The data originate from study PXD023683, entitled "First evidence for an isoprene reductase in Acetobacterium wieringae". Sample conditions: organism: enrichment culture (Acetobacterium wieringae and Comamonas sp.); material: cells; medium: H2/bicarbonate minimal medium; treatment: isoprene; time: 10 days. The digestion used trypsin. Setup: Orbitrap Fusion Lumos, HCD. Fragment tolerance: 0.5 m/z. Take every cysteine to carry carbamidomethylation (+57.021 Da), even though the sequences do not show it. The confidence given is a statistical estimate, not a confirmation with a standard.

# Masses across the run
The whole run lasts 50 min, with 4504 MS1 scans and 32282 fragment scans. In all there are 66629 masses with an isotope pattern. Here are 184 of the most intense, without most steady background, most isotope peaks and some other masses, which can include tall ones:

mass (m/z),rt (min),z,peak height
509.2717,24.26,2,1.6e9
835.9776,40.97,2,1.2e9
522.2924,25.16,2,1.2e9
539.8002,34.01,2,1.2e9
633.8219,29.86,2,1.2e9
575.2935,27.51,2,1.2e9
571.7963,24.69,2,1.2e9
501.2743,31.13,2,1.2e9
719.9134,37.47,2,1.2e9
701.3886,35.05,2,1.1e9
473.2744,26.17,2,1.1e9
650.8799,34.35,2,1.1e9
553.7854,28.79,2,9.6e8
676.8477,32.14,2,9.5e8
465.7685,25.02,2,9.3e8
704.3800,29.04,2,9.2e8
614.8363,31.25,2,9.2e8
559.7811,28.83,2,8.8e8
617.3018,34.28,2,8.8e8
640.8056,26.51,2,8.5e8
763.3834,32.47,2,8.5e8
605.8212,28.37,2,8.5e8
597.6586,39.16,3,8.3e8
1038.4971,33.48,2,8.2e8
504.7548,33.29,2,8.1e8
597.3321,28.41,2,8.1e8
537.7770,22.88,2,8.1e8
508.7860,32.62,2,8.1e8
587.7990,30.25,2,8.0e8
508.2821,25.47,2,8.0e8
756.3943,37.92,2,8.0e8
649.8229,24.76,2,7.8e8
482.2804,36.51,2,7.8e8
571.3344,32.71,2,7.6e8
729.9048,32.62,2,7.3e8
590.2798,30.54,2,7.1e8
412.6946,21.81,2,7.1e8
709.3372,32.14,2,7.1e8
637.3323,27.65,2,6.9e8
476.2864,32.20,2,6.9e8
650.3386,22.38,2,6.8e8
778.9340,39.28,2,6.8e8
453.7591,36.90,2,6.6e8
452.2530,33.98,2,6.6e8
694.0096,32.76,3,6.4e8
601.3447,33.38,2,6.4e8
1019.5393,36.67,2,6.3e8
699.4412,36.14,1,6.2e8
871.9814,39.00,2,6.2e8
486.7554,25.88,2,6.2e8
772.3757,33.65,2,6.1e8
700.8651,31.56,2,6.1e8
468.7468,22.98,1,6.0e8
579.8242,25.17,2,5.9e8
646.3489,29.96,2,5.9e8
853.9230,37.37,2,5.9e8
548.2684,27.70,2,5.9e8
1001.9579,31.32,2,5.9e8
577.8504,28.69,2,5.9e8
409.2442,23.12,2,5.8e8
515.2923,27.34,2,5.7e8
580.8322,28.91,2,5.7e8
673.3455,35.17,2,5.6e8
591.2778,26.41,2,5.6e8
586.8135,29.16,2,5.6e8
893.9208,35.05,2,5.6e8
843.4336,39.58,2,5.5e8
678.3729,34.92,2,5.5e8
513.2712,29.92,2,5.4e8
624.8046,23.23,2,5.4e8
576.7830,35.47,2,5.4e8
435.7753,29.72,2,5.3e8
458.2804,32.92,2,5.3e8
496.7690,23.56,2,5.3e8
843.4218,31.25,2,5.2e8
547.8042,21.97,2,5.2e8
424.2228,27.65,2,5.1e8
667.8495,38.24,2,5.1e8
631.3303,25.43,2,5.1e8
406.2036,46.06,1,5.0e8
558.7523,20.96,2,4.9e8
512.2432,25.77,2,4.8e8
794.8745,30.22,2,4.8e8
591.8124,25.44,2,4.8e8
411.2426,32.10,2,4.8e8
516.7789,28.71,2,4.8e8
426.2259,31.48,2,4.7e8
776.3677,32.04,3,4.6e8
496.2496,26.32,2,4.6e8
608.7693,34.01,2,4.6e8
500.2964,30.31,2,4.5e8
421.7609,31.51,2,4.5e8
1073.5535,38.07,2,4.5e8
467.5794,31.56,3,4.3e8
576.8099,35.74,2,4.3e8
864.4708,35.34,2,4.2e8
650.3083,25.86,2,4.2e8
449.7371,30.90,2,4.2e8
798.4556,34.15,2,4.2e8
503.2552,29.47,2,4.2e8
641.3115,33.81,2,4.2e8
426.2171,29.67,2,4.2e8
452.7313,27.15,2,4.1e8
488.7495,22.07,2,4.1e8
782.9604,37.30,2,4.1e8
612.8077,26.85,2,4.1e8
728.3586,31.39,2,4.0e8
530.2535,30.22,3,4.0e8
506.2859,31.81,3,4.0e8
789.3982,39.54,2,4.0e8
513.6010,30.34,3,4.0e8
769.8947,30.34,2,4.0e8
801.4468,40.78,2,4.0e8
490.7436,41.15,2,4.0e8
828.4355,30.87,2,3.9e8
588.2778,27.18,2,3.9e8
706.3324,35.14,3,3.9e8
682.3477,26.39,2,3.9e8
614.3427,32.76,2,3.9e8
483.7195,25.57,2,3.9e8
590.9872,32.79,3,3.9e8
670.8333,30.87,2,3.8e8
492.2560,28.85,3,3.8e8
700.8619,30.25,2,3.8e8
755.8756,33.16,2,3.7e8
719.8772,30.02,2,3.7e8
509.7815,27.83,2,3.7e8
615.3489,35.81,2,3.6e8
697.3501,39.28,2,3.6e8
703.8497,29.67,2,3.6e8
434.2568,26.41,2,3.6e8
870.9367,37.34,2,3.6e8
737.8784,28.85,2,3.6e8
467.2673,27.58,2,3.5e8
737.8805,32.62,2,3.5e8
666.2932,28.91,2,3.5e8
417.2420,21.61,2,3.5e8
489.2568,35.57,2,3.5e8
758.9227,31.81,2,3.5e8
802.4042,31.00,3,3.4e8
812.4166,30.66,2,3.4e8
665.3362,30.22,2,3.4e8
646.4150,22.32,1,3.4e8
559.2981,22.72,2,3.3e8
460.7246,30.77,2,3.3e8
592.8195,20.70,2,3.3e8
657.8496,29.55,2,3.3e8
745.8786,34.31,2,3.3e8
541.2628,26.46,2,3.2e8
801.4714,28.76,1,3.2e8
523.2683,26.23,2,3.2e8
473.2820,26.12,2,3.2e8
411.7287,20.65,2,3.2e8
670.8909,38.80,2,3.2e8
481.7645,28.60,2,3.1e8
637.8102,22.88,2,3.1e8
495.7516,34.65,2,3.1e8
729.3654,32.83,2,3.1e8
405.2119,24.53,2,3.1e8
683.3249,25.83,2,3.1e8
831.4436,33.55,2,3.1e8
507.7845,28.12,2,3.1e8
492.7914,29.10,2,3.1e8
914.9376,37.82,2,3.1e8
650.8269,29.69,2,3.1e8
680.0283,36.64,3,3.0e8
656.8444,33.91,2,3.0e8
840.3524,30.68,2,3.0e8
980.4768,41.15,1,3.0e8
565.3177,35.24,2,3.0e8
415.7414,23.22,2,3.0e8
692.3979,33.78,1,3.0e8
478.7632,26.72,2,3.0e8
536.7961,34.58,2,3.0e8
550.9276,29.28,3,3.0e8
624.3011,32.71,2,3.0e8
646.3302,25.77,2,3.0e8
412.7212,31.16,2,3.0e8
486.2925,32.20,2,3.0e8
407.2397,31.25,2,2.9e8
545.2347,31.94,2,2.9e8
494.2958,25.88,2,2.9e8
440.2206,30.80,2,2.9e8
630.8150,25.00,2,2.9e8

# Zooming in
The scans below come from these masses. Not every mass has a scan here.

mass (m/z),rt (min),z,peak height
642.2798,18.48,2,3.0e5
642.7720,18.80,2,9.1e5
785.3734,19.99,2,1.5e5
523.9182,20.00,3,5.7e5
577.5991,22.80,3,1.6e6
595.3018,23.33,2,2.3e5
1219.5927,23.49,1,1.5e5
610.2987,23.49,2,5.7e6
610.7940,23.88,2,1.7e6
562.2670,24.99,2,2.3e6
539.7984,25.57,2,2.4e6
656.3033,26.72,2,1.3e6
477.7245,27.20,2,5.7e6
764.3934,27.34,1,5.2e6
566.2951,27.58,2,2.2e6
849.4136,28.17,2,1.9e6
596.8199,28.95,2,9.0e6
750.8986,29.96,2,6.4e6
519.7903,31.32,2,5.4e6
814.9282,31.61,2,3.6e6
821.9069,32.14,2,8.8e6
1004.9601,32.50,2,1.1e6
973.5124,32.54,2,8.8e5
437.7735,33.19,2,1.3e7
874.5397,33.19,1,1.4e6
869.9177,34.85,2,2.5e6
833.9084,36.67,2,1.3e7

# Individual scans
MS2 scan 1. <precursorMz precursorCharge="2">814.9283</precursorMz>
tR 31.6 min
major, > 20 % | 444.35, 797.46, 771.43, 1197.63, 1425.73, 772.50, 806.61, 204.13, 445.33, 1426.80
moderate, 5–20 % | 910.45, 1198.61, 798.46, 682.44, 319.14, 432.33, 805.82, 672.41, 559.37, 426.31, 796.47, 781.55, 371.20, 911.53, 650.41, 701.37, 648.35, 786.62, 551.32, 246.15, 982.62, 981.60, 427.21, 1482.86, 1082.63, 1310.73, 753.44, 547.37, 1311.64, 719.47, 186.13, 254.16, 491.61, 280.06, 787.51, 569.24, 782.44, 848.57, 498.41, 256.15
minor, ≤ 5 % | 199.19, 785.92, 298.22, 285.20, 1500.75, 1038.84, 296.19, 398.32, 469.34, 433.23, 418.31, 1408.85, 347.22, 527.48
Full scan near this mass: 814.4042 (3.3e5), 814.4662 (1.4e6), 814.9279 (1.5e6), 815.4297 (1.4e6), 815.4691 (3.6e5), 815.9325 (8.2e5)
Candidates:
#1 RPESLVVEATDLDGK	95%
Labelled peaks: 186.13 [y_2-H2O], 204.13 [y_2], 254.16 [b_2], 319.14 [y_3], 432.33 [y_4], 433.23 [y_4+i], 547.37 [y_5], 648.35 [y_6], 682.44 [b_6], 701.37 [y_7-H2O], 719.47 [y_7], 753.44 [a_7], 781.55 [b_7], 782.44 [b_7+i], 805.82 [prec-H2O(2+)], 910.45 [b_8], 911.53 [b_8+i], 981.60 [b_9], 1082.63 [b_10], 1197.63 [b_11], 1198.61 [b_11+i], 1310.73 [b_12], 1311.64 [b_12+i], 1408.85 [b_13-NH3], 1425.73 [b_13], 1426.80 [b_13+i], 1482.86 [b_14]

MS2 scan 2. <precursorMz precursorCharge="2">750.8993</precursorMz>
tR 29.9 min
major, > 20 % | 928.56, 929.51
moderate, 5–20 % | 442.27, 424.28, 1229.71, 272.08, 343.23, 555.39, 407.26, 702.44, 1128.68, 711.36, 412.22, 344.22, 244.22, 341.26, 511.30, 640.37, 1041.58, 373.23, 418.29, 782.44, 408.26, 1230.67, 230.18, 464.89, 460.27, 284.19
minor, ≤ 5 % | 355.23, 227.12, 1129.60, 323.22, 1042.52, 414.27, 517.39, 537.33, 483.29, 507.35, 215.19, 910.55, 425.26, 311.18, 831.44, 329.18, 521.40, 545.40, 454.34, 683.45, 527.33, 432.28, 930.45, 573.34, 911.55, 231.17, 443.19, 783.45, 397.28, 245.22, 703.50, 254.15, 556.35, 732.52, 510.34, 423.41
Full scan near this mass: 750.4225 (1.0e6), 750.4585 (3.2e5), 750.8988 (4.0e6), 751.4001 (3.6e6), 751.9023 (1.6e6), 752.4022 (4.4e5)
Candidates:
#1 TGITSIPEGQVEAAK	99%
Labelled peaks: 244.22 [a_3], 254.15 [b_3-H2O], 272.08 [b_3], 355.23 [b_4-H2O], 373.23 [b_4], 407.26 [y_8-H2O(2+)], 418.29 [y_4], 432.28 [a_5], 442.27 [b_5-H2O], 443.19 [b_5-H2O+i], 460.27 [b_5], 464.89 [y_9(2+)], 517.39 [y_5], 521.40 [y_10(2+)], 545.40 [a_6], 555.39 [b_6-H2O], 556.35 [b_6-H2O+i], 573.34 [b_6], 702.44 [y_7], 703.50 [y_7+i], 831.44 [y_8], 910.55 [y_9-H2O], 928.56 [y_9], 929.51 [y_9+i], 1041.58 [y_10], 1042.52 [y_10+i], 1128.68 [y_11], 1129.60 [y_11+i], 1229.71 [y_12], 1230.67 [y_12+i]

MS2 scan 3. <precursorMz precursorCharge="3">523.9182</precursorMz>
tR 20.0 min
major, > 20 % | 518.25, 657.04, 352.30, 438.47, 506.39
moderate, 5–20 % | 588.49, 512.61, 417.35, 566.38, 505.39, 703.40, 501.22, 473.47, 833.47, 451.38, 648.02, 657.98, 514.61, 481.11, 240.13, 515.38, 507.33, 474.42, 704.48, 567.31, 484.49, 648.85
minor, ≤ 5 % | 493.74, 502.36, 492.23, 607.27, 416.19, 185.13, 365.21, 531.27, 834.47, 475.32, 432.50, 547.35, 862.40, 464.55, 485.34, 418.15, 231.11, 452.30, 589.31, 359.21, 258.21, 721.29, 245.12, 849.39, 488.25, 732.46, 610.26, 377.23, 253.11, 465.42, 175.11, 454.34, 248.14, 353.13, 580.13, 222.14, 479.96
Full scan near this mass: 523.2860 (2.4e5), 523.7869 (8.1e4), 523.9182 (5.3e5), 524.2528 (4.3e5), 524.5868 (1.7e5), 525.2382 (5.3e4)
Candidates:
#1 EKHDDNKHDLYR	99%
Labelled peaks: 175.11 [y_1], 258.21 [b_2], 352.30 [y_5(2+)], 377.23 [b_3-H2O], 438.47 [y_10(3+)], 451.38 [y_3], 452.30 [y_3+i], 473.47 [y_7(2+)], 518.25 [prec-H2O(3+)], 566.38 [y_4], 567.31 [y_4+i], 588.49 [y_9(2+)], 648.02 [y_10-H2O(2+)], 657.04 [y_10(2+)], 703.40 [y_5], 704.48 [y_5+i]

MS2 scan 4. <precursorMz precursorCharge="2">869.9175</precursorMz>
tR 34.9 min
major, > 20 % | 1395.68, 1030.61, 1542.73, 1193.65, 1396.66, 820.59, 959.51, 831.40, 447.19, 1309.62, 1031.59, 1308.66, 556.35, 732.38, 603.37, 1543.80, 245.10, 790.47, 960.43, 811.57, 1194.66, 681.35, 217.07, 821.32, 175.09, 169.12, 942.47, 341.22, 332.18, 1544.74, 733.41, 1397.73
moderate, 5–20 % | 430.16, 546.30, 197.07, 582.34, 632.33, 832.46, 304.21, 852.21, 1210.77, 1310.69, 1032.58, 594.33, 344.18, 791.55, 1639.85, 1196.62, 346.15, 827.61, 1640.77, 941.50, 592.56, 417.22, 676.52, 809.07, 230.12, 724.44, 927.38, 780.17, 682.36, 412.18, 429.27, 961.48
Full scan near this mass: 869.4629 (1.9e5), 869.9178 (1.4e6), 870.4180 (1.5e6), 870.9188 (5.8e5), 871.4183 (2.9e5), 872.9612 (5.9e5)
Candidates:
#1 VPFSDYAQVEGEIER	99%
Labelled peaks: 169.12 [a_2], 175.09 [y_1], 197.07 [b_2], 304.21 [y_2], 344.18 [b_3], 417.22 [y_3], 546.30 [b_5 or y_4], 603.37 [y_5], 681.35 [a_6], 732.38 [y_6], 733.41 [y_6+i], 820.59 [y_14(2+)], 831.40 [y_7], 832.46 [y_7+i], 941.50 [y_8-H2O], 942.47 [y_8-NH3], 959.51 [y_8], 960.43 [y_8+i], 1030.61 [y_9], 1031.59 [y_9+i], 1193.65 [y_10], 1194.66 [y_10+i], 1308.66 [y_11], 1395.68 [y_12], 1396.66 [y_12+i], 1542.73 [y_13], 1543.80 [y_13+i], 1639.85 [y_14], 1640.77 [y_14+i]

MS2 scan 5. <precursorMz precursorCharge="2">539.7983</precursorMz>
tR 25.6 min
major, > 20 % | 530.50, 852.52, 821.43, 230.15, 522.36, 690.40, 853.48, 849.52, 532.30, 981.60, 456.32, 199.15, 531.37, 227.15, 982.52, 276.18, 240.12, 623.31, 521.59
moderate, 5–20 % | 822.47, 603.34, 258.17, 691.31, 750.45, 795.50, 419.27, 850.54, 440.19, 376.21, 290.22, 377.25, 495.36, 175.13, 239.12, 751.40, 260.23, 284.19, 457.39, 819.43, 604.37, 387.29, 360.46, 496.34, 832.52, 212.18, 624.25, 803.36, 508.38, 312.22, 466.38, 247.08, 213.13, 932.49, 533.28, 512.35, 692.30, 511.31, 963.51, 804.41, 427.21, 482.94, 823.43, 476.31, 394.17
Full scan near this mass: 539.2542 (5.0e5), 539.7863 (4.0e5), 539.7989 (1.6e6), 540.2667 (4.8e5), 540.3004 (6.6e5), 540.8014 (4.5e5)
Candidates:
#1 PEGPNQPVIK	99%
Labelled peaks: 199.15 [a_2], 227.15 [b_2], 260.23 [y_2], 284.19 [b_3], 456.32 [y_4], 495.36 [b_5], 530.50 [prec-H2O(2+)], 623.31 [b_6], 624.25 [b_6+i], 795.50 [y_7], 819.43 [b_8], 852.52 [y_8], 853.48 [y_8+i], 932.49 [b_9], 963.51 [y_9-H2O], 981.60 [y_9]

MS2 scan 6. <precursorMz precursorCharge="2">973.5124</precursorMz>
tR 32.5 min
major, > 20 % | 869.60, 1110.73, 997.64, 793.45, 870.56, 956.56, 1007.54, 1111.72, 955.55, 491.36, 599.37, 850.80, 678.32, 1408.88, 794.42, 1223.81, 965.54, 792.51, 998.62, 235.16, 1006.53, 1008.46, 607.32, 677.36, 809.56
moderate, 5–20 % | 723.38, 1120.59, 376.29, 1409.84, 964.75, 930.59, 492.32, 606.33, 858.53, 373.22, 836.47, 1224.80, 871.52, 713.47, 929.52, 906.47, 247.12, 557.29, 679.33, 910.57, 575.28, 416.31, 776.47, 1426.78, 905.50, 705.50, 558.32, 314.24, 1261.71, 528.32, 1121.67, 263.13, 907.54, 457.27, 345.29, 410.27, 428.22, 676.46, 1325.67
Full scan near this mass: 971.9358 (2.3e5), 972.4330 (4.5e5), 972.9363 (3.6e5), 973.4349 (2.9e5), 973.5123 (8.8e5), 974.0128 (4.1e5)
Candidates:
#1 MDYQGQIIKPLNEAAVR	99%
Labelled peaks: 247.12 [b_2], 345.29 [y_3], 410.27 [b_3], 416.31 [y_4], 528.32 [y_5-NH3], 676.46 [y_12(2+)], 723.38 [b_6], 836.47 [b_7], 850.80 [y_15(2+)], 869.60 [y_8], 870.56 [y_8+i], 964.75 [prec-H2O(2+)], 997.64 [y_9], 998.62 [y_9+i], 1110.73 [y_10], 1111.72 [y_10+i], 1223.81 [y_11], 1224.80 [y_11+i], 1408.88 [y_13], 1409.84 [y_13+i]

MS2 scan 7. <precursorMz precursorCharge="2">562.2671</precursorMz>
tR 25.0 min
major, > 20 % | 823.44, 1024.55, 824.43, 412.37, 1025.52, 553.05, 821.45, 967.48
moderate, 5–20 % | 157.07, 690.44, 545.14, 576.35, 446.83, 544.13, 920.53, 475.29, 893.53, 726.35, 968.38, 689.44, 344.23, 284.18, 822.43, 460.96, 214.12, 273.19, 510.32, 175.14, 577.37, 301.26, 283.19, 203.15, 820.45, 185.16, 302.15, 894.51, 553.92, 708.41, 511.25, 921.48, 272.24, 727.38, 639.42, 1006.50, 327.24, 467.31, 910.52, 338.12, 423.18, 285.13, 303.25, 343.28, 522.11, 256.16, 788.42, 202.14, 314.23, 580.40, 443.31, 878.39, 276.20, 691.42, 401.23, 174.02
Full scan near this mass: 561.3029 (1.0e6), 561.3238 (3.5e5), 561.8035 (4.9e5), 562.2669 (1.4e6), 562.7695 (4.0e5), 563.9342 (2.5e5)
Candidates:
#1 VGGSPSESFEK	99%
Labelled peaks: 157.07 [b_2], 214.12 [b_3], 273.19 [a_4], 276.20 [y_2], 283.19 [b_4-H2O], 301.26 [b_4], 412.37 [y_7(2+)], 423.18 [y_3], 467.31 [b_6-H2O], 510.32 [y_4], 553.05 [prec-H2O(2+)], 639.42 [y_5], 726.35 [y_6], 727.38 [y_6+i], 820.45 [a_9], 823.44 [y_7], 824.43 [y_7+i], 910.52 [y_8], 967.48 [y_9], 968.38 [y_9+i], 1006.50 [y_10-H2O], 1024.55 [y_10], 1025.52 [y_10+i]

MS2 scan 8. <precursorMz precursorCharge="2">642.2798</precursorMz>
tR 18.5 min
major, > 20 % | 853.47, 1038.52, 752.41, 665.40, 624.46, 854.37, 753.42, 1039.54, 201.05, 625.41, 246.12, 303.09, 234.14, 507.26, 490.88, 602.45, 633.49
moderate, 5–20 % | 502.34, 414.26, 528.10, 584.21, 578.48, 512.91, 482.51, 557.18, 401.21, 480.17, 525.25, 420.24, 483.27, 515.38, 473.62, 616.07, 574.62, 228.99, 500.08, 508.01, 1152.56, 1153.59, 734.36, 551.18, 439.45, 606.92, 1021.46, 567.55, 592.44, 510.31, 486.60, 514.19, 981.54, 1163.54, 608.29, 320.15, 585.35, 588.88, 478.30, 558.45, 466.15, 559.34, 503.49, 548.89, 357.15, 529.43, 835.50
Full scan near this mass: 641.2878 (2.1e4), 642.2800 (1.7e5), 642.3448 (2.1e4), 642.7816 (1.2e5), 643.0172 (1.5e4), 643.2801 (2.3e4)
Candidates:
#1 MNGQTSGTSGESK	99%
Labelled peaks: 234.14 [y_2], 246.12 [b_2], 303.09 [b_3], 414.26 [b_4-NH3], 420.24 [y_4], 507.26 [y_5], 514.19 [b_5-H2O], 608.29 [y_6], 633.49 [prec-H2O(2+)], 665.40 [y_7], 734.36 [y_8-H2O], 752.41 [y_8], 753.42 [y_8+i], 853.47 [y_9], 854.37 [y_9+i], 981.54 [y_10], 1021.46 [y_11-NH3], 1038.52 [y_11], 1039.54 [y_11+i], 1152.56 [y_12]

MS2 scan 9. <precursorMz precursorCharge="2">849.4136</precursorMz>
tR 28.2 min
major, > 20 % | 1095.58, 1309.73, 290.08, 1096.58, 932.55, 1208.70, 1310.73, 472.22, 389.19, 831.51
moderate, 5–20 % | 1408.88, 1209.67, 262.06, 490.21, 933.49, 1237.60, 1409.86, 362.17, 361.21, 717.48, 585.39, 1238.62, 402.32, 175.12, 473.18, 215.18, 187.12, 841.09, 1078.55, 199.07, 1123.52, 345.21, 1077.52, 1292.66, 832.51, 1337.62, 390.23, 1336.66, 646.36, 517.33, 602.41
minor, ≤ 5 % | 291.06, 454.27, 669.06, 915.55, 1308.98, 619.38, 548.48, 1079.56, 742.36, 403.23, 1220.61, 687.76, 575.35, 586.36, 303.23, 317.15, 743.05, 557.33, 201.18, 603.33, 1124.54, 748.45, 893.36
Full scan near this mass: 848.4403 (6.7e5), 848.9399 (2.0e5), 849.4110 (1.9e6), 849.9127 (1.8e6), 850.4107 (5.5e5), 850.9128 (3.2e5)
Candidates:
#1 CEVTIYTNAEDVKR	99%
Labelled peaks: 175.12 [y_1], 262.06 [a_2], 290.08 [b_2], 303.23 [y_2], 361.21 [a_3], 389.19 [b_3], 390.23 [b_3+i], 402.32 [y_3], 472.22 [b_4-H2O], 473.18 [b_4-H2O+i], 490.21 [b_4], 517.33 [y_4], 548.48 [y_9(2+)], 575.35 [a_5], 585.39 [b_5-H2O], 586.36 [b_5-H2O+i], 603.33 [b_5], 646.36 [y_5], 717.48 [y_6], 748.45 [b_6-H2O], 831.51 [y_7], 832.51 [y_7+i], 915.55 [y_8-NH3], 932.55 [y_8], 933.49 [y_8+i], 1077.52 [y_9-H2O], 1078.55 [y_9-NH3], 1079.56 [y_9-NH3+i], 1095.58 [y_9], 1096.58 [y_9+i], 1208.70 [y_10], 1209.67 [y_10+i], 1292.66 [y_11-NH3], 1309.73 [y_11], 1310.73 [y_11+i], 1408.88 [y_12], 1409.86 [y_12+i]

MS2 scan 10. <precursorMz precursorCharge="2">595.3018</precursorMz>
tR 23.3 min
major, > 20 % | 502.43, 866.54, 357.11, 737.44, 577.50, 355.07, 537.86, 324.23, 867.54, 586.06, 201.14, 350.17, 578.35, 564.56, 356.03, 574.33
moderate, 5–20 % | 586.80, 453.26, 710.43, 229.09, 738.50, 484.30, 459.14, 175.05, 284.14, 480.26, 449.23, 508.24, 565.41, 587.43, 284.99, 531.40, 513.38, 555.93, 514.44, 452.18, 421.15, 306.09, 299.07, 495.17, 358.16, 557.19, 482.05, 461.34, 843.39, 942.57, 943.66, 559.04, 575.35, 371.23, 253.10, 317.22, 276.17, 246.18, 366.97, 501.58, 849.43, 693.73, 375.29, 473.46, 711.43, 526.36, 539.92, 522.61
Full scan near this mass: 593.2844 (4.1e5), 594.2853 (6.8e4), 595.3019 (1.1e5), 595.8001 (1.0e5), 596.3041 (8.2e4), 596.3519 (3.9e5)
Candidates:
#1 HDNIPESIHK	70%
#2 something else	30%
Labelled peaks: 253.10 [b_2], 284.14 [y_2], 350.17 [b_3-NH3], 366.97 [b_3], 452.18 [a_4], 480.26 [b_4], 484.30 [y_4], 577.50 [b_5], 710.43 [y_6], 711.43 [y_6+i]

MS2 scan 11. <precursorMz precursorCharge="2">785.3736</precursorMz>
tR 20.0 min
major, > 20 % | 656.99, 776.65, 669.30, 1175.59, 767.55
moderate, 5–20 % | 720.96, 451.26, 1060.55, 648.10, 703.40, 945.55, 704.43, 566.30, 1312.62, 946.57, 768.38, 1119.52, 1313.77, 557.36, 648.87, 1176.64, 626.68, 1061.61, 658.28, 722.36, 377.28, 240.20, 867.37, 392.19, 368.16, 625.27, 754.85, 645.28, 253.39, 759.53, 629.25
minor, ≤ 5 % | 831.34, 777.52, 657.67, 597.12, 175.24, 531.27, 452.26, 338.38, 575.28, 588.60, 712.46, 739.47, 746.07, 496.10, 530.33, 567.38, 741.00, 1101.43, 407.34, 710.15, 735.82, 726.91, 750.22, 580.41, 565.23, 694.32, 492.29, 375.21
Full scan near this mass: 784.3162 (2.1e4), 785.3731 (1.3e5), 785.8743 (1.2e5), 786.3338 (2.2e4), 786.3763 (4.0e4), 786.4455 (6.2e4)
The same neutral mass as scan 3, in a different charge state and at about the same time. Shared peaks include that scan's y_1, y_3, y_4, y_5 and y_10(2+).
Candidates:
#1 EKHDDNKHDLYR	99%
Labelled peaks: 175.24 [y_1], 240.20 [b_2-H2O], 377.28 [b_3-H2O], 451.26 [y_3], 452.26 [y_3+i], 492.29 [b_4-H2O], 566.30 [y_4], 567.38 [y_4+i], 625.27 [b_5], 648.10 [y_10-H2O(2+)], 656.99 [y_10(2+)], 703.40 [y_5], 720.96 [y_11(2+)], 722.36 [b_6-NH3], 739.47 [b_6], 776.65 [prec-H2O(2+)], 867.37 [b_7], 945.55 [y_7], 1060.55 [y_8], 1061.61 [y_8+i], 1101.43 [b_9-H2O], 1119.52 [b_9], 1175.59 [y_9], 1176.64 [y_9+i], 1312.62 [y_10], 1313.77 [y_10+i]

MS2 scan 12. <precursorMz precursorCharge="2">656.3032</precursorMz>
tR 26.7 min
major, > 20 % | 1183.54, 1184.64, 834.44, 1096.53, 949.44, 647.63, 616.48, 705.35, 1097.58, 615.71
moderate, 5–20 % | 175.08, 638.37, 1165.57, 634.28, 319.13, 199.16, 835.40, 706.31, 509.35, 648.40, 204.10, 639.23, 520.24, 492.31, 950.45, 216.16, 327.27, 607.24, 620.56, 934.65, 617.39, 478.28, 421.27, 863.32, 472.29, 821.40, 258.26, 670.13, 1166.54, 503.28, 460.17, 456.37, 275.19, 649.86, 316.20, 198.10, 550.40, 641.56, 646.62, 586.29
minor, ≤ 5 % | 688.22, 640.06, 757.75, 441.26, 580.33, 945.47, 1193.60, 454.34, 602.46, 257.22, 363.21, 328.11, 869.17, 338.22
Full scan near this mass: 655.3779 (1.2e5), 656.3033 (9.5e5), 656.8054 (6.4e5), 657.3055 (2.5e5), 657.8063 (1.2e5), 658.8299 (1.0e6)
Candidates:
#1 KSFDEANVMDR	99%
Labelled peaks: 175.08 [y_1], 198.10 [b_2-H2O], 199.16 [b_2-NH3], 216.16 [b_2], 363.21 [b_3], 421.27 [y_3], 460.17 [b_4-H2O], 478.28 [b_4], 503.28 [y_4-NH3], 520.24 [y_4], 607.24 [b_5], 634.28 [y_5], 647.63 [prec-H2O(2+)], 705.35 [y_6], 706.31 [y_6+i], 834.44 [y_7], 835.40 [y_7+i], 949.44 [y_8], 950.45 [y_8+i], 1096.53 [y_9], 1097.58 [y_9+i], 1165.57 [y_10-H2O], 1183.54 [y_10], 1184.64 [y_10+i]

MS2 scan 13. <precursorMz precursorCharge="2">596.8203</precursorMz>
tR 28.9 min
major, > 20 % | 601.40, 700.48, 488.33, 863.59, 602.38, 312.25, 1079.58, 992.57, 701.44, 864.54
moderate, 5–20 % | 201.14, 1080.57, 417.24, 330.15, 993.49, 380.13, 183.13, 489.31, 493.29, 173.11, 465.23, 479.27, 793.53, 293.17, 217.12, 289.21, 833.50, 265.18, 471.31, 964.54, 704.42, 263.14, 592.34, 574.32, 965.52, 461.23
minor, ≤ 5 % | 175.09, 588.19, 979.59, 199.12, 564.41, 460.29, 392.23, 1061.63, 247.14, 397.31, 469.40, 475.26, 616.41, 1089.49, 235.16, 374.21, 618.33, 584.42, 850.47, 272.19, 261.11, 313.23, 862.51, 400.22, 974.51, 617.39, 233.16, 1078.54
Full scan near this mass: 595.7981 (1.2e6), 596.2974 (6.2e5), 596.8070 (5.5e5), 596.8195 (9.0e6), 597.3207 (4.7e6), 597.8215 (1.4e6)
Candidates:
#1 LSEYVIAQNR	99%
Labelled peaks: 173.11 [a_2], 175.09 [y_1], 183.13 [b_2-H2O], 201.14 [b_2], 272.19 [y_2-NH3], 289.21 [y_2], 312.25 [b_3-H2O], 330.15 [b_3], 400.22 [y_3-NH3], 417.24 [y_3], 465.23 [a_4], 471.31 [y_4-NH3], 475.26 [b_4-H2O], 488.33 [y_4], 489.31 [y_4+i], 493.29 [b_4], 574.32 [b_5-H2O], 584.42 [y_5-NH3], 592.34 [b_5], 601.40 [y_5], 602.38 [y_5+i], 700.48 [y_6], 701.44 [y_6+i], 863.59 [y_7], 864.54 [y_7+i], 974.51 [y_8-H2O], 992.57 [y_8], 993.49 [y_8+i], 1061.63 [y_9-H2O], 1079.58 [y_9], 1080.57 [y_9+i]

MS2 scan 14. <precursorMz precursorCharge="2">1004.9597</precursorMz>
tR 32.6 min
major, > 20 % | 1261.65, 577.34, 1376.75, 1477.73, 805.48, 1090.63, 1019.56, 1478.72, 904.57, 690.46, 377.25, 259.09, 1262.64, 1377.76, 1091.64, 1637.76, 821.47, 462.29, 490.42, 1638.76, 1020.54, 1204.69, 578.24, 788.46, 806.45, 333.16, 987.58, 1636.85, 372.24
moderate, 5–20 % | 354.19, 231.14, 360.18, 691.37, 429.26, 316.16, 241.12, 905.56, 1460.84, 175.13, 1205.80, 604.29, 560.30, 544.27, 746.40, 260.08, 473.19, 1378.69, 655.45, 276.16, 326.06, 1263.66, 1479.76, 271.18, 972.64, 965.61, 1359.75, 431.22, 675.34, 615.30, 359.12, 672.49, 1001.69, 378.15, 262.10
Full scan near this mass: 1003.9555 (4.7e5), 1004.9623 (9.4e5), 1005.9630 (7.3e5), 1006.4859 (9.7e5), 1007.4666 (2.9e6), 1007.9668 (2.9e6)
Candidates:
#1 EELCTDGNADVDISITTR	99%
Labelled peaks: 175.13 [y_1], 231.14 [a_2], 241.12 [b_2-H2O], 259.09 [b_2], 276.16 [y_2], 354.19 [b_3-H2O], 360.18 [y_3-NH3], 372.24 [b_3], 377.25 [y_3], 378.15 [y_3+i], 490.42 [y_4], 560.30 [y_5-NH3], 577.34 [y_5], 578.24 [y_5+i], 615.30 [b_5-H2O], 672.49 [y_6-H2O], 690.46 [y_6], 691.37 [y_6+i], 788.46 [y_7-NH3], 805.48 [y_7], 806.45 [y_7+i], 904.57 [y_8], 905.56 [y_8+i], 1019.56 [y_9], 1020.54 [y_9+i], 1090.63 [y_10], 1091.64 [y_10+i], 1204.69 [y_11], 1205.80 [y_11+i], 1261.65 [y_12], 1262.64 [y_12+i], 1359.75 [y_13-NH3], 1376.75 [y_13], 1377.76 [y_13+i], 1477.73 [y_14], 1478.72 [y_14+i], 1637.76 [y_15], 1638.76 [y_15+i]

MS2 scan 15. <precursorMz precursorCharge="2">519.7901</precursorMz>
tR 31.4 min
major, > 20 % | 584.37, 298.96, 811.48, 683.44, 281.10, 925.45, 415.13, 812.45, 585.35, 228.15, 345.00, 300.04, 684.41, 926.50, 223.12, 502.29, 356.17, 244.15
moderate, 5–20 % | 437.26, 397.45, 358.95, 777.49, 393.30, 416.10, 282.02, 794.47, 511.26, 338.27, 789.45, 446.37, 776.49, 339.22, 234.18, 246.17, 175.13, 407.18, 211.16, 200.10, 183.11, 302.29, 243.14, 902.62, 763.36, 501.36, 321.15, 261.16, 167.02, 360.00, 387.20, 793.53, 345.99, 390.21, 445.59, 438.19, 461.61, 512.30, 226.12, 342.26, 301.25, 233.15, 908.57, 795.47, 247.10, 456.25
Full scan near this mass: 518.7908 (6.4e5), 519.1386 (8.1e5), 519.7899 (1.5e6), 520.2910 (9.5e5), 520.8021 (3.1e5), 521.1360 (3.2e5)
Candidates:
#1 INQVFVYR	98%
Labelled peaks: 175.13 [y_1], 200.10 [a_2], 211.16 [b_2-NH3], 228.15 [b_2], 321.15 [y_2-NH3], 338.27 [y_2 or b_3-H2O], 342.26 [y_5(2+)], 356.17 [b_3], 437.26 [y_3], 584.37 [y_4], 585.35 [y_4+i], 683.44 [y_5], 794.47 [y_6-NH3], 795.47 [y_6-NH3+i], 811.48 [y_6], 812.45 [y_6+i], 908.57 [y_7-NH3], 925.45 [y_7], 926.50 [y_7+i]

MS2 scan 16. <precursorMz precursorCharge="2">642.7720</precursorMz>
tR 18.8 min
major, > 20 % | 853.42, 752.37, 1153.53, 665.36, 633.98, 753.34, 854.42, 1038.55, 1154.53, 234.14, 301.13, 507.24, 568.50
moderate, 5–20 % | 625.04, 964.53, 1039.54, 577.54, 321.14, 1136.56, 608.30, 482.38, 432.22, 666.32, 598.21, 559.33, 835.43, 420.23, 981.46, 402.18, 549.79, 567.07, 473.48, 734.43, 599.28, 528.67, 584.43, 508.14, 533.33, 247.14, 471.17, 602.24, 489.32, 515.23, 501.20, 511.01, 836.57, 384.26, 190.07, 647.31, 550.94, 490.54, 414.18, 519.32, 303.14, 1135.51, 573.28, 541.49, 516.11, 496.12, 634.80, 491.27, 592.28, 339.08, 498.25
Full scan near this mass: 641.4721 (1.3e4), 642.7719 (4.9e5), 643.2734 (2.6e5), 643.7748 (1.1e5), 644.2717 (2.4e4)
Against scan 8, the neutral mass is about 0.98 Da heavier. Recurring here: that scan's y_4, y_5, y_6, y_7, y_8, y_9, y_10 and y_11.
Candidates:
#1 MN(+0.98)GQTSGTSGESK	99%
Labelled peaks: 234.14 [y_2], 247.14 [b_2], 402.18 [y_4-H2O], 414.18 [b_4-H2O], 420.23 [y_4], 432.22 [b_4], 482.38 [y_10-H2O(2+)], 489.32 [y_5-H2O], 491.27 [y_10(2+)], 507.24 [y_5], 508.14 [y_5+i], 515.23 [b_5-H2O], 533.33 [b_5], 577.54 [y_12(2+)], 592.28 [a_6], 602.24 [b_6-H2O], 608.30 [y_6], 633.98 [prec-H2O(2+)], 647.31 [y_7-H2O], 665.36 [y_7], 666.32 [y_7+i], 734.43 [y_8-H2O], 752.37 [y_8], 753.34 [y_8+i], 835.43 [y_9-H2O], 836.57 [y_9-H2O+i], 853.42 [y_9], 854.42 [y_9+i], 964.53 [y_10-NH3], 981.46 [y_10], 1038.55 [y_11], 1039.54 [y_11+i], 1135.51 [y_12-H2O], 1136.56 [y_12-NH3], 1153.53 [y_12], 1154.53 [y_12+i]

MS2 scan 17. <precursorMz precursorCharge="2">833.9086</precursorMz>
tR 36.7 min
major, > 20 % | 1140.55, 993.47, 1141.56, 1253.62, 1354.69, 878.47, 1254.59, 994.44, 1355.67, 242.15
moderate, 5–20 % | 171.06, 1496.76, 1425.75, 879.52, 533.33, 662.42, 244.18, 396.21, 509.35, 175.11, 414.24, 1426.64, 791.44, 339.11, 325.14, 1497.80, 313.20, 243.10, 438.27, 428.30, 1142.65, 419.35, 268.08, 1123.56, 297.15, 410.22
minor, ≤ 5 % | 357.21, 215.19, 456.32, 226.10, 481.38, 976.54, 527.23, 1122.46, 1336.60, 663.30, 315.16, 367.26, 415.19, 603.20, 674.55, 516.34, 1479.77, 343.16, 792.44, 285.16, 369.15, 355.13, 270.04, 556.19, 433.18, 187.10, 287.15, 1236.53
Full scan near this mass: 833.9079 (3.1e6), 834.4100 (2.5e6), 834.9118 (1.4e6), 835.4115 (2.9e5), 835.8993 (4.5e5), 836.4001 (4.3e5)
Candidates:
#1 AVAATLFDSEENMIR	99%
Labelled peaks: 171.06 [b_2], 175.11 [y_1], 242.15 [b_3], 285.16 [a_4], 313.20 [b_4], 396.21 [b_5-H2O], 414.24 [b_5], 415.19 [b_5+i], 419.35 [y_3], 509.35 [b_6-H2O], 516.34 [y_4-NH3], 527.23 [b_6], 533.33 [y_4], 662.42 [y_5], 663.30 [y_5+i], 674.55 [b_7], 791.44 [y_6], 792.44 [y_6+i], 878.47 [y_7], 879.52 [y_7+i], 976.54 [y_8-NH3], 993.47 [y_8], 994.44 [y_8+i], 1122.46 [y_9-H2O], 1123.56 [y_9-NH3], 1140.55 [y_9], 1141.56 [y_9+i], 1236.53 [y_10-NH3], 1253.62 [y_10], 1254.59 [y_10+i], 1336.60 [y_11-H2O], 1354.69 [y_11], 1355.67 [y_11+i], 1425.75 [y_12], 1426.64 [y_12+i], 1479.77 [y_13-NH3], 1496.76 [y_13], 1497.80 [y_13+i]

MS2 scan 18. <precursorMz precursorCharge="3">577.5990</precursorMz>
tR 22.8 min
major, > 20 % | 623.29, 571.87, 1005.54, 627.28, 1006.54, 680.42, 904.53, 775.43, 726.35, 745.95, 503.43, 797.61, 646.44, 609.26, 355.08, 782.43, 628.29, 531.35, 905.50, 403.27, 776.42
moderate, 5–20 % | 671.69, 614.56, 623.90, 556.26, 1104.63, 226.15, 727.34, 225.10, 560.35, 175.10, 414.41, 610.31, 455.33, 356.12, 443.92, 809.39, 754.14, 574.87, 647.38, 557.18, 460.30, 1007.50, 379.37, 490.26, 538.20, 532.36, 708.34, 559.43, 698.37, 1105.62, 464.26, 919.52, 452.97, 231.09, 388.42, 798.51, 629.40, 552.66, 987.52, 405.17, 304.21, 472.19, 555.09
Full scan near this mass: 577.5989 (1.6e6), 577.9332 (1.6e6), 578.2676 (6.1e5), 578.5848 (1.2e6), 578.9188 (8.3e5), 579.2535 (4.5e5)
Candidates:
#1 HSDDTAVTEEDKVER	99%
Labelled peaks: 175.10 [y_1], 225.10 [b_2], 304.21 [y_2], 388.42 [y_6(2+)], 403.27 [y_3], 405.17 [b_8-H2O(2+)], 414.41 [b_8(2+)], 443.92 [y_7-H2O(2+) or b_12(3+)], 452.97 [y_7(2+)], 455.33 [b_4], 503.43 [y_8(2+)], 531.35 [y_4], 532.36 [y_4+i], 538.20 [b_5-H2O], 556.26 [b_5], 571.87 [prec-H2O(3+)], 609.26 [b_6-H2O], 610.31 [b_6-H2O+i], 627.28 [b_6], 628.29 [b_6+i], 646.44 [y_5], 647.38 [y_5+i], 708.34 [b_7-H2O], 726.35 [b_7], 727.34 [b_7+i], 754.14 [y_13(2+)], 775.43 [y_6], 776.42 [y_6+i], 797.61 [y_14(2+)], 809.39 [b_8-H2O], 904.53 [y_7], 905.50 [y_7+i], 987.52 [y_8-H2O], 1005.54 [y_8], 1006.54 [y_8+i], 1104.63 [y_9], 1105.62 [y_9+i]

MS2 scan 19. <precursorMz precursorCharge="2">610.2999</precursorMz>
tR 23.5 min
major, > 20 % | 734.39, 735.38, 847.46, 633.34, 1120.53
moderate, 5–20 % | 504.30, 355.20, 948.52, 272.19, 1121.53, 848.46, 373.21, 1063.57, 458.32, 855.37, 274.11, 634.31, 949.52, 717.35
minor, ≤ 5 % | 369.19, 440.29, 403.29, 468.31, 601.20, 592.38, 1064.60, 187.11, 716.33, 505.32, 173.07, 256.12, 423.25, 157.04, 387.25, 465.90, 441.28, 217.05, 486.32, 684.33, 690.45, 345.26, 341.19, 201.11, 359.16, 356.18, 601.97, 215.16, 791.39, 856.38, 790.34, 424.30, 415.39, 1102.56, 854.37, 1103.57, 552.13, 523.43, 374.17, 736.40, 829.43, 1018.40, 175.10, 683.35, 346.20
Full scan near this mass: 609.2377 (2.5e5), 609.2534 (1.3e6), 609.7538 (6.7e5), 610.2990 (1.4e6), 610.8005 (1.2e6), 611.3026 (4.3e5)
Candidates:
#1 VGDTITETNNR	99%
Labelled peaks: 175.10 [y_1], 272.19 [b_3], 345.26 [a_4], 355.20 [b_4-H2O], 373.21 [b_4], 374.17 [b_4+i], 403.29 [y_3], 458.32 [a_5], 468.31 [b_5-H2O], 504.30 [y_4], 505.32 [y_4+i], 633.34 [y_5], 634.31 [y_5+i], 717.35 [y_6-NH3], 734.39 [y_6], 735.38 [y_6+i], 829.43 [y_7-H2O], 847.46 [y_7], 848.46 [y_7+i], 948.52 [y_8], 949.52 [y_8+i], 1063.57 [y_9], 1064.60 [y_9+i], 1102.56 [y_10-H2O], 1120.53 [y_10], 1121.53 [y_10+i]

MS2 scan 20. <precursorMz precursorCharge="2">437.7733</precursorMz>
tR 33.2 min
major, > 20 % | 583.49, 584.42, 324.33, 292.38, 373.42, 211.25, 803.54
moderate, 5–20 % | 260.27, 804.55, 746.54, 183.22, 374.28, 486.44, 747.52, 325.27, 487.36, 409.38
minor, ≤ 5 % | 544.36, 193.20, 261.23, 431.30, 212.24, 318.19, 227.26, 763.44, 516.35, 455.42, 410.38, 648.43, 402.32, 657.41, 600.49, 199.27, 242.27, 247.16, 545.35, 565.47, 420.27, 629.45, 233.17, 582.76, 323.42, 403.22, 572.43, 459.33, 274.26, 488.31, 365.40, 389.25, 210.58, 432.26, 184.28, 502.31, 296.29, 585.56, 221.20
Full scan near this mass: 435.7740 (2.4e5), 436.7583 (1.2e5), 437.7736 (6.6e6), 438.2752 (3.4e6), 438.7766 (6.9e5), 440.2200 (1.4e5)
Candidates:
#1 AGYPIILK	99%
Labelled peaks: 260.27 [y_2], 292.38 [y_5(2+) or b_3], 373.42 [y_3], 402.32 [y_7(2+)], 486.44 [y_4], 583.49 [y_5], 584.42 [y_5+i], 746.54 [y_6], 747.52 [y_6+i], 803.54 [y_7], 804.55 [y_7+i]

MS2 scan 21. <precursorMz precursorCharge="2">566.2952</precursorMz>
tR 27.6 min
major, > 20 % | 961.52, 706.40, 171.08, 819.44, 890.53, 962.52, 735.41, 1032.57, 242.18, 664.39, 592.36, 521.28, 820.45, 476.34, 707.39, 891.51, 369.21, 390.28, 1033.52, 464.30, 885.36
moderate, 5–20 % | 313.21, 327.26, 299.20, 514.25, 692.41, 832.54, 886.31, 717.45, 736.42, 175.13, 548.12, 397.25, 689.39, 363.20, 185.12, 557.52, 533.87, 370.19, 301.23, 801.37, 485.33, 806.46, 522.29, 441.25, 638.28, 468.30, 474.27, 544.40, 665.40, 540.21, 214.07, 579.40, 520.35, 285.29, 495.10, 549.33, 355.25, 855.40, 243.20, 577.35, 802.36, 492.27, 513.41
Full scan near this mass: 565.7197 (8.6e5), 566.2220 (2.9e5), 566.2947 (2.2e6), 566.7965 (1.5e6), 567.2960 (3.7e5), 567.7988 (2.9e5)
Candidates:
#1 VAAALNAMNEK	99%
Labelled peaks: 171.08 [b_2], 242.18 [b_3], 285.29 [a_4], 313.21 [b_4], 390.28 [y_3], 521.28 [y_4], 522.29 [y_4+i], 557.52 [prec-H2O(2+)], 592.36 [y_5], 706.40 [y_6], 707.39 [y_6+i], 819.44 [y_7], 820.45 [y_7+i], 890.53 [y_8], 891.51 [y_8+i], 961.52 [y_9], 962.52 [y_9+i], 1032.57 [y_10], 1033.52 [y_10+i]

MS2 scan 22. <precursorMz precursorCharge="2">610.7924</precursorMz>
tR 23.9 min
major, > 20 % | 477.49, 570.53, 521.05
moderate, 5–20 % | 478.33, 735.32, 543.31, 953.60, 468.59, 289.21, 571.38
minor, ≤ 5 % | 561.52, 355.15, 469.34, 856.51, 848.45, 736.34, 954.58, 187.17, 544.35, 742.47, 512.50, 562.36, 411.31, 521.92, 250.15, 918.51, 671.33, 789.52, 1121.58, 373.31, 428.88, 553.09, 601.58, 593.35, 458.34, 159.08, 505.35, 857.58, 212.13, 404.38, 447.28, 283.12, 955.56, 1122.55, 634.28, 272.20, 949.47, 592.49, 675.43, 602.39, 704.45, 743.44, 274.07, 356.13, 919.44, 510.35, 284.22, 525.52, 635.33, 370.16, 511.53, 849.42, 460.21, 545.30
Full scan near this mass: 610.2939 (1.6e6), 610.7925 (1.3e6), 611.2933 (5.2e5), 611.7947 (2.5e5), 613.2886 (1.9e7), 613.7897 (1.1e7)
Candidates:
#1 VGDTITETN(+0.98)NR	85%
#2 VGDTITETNN(+0.98)R	5%
Labelled peaks, assuming the first: 289.21 [y_2], 355.15 [b_4-H2O], 356.13 [b_4-H2O+i], 373.31 [b_4], 404.38 [y_3], 458.34 [a_5], 505.35 [y_4], 561.52 [y_10(2+)], 735.32 [y_6], 736.34 [y_6+i], 789.52 [a_8], 848.45 [y_7], 849.42 [y_7+i], 1121.58 [y_10], 1122.55 [y_10+i]

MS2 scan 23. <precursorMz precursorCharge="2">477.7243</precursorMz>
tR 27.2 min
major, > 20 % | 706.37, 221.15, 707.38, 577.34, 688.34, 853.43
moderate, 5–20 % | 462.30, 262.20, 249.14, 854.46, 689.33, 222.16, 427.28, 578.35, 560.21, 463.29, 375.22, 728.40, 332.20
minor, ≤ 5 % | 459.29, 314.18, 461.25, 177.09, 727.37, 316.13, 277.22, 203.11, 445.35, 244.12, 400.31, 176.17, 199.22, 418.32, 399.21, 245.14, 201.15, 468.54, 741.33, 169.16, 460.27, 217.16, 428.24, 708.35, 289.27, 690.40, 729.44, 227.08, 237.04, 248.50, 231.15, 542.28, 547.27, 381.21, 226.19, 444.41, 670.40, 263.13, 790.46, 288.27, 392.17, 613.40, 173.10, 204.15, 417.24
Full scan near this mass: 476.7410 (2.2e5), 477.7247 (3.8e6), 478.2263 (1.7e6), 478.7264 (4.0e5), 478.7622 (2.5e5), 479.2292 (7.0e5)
Candidates:
#1 TFEDSLDK	99%
Labelled peaks: 221.15 [a_2], 231.15 [b_2-H2O], 244.12 [y_2-H2O], 249.14 [b_2], 262.20 [y_2], 375.22 [y_3], 427.28 [y_7(2+)], 445.35 [y_4-NH3], 462.30 [y_4], 463.29 [y_4+i], 577.34 [y_5], 578.35 [y_5+i], 688.34 [y_6-H2O], 706.37 [y_6], 707.38 [y_6+i], 790.46 [b_7-H2O], 853.43 [y_7], 854.46 [y_7+i]

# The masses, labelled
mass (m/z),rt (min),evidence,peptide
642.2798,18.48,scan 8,MNGQTSGTSGESK
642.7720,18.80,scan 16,MN(+0.98)GQTSGTSGESK
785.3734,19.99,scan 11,EKHDDNKHDLYR
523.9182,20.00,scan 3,EKHDDNKHDLYR
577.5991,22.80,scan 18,HSDDTAVTEEDKVER
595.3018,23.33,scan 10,HDNIPESIHK (uncertain)
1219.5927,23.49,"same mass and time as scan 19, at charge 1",VGDTITETNNR
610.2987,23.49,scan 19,VGDTITETNNR
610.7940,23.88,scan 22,VGDTITETN(+0.98)NR (site uncertain)
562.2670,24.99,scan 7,VGGSPSESFEK
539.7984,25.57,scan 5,PEGPNQPVIK
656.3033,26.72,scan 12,KSFDEANVMDR
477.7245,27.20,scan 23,TFEDSLDK
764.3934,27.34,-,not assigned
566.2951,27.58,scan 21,VAAALNAMNEK
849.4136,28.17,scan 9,CEVTIYTNAEDVKR
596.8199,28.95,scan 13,LSEYVIAQNR
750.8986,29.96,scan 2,TGITSIPEGQVEAAK
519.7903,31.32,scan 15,INQVFVYR
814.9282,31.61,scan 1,RPESLVVEATDLDGK
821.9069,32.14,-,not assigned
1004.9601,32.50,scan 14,EELCTDGNADVDISITTR
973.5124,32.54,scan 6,MDYQGQIIKPLNEAAVR
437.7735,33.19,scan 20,AGYPIILK
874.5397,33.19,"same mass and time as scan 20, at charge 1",AGYPIILK
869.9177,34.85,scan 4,VPFSDYAQVEGEIER
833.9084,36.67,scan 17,AVAATLFDSEENMIR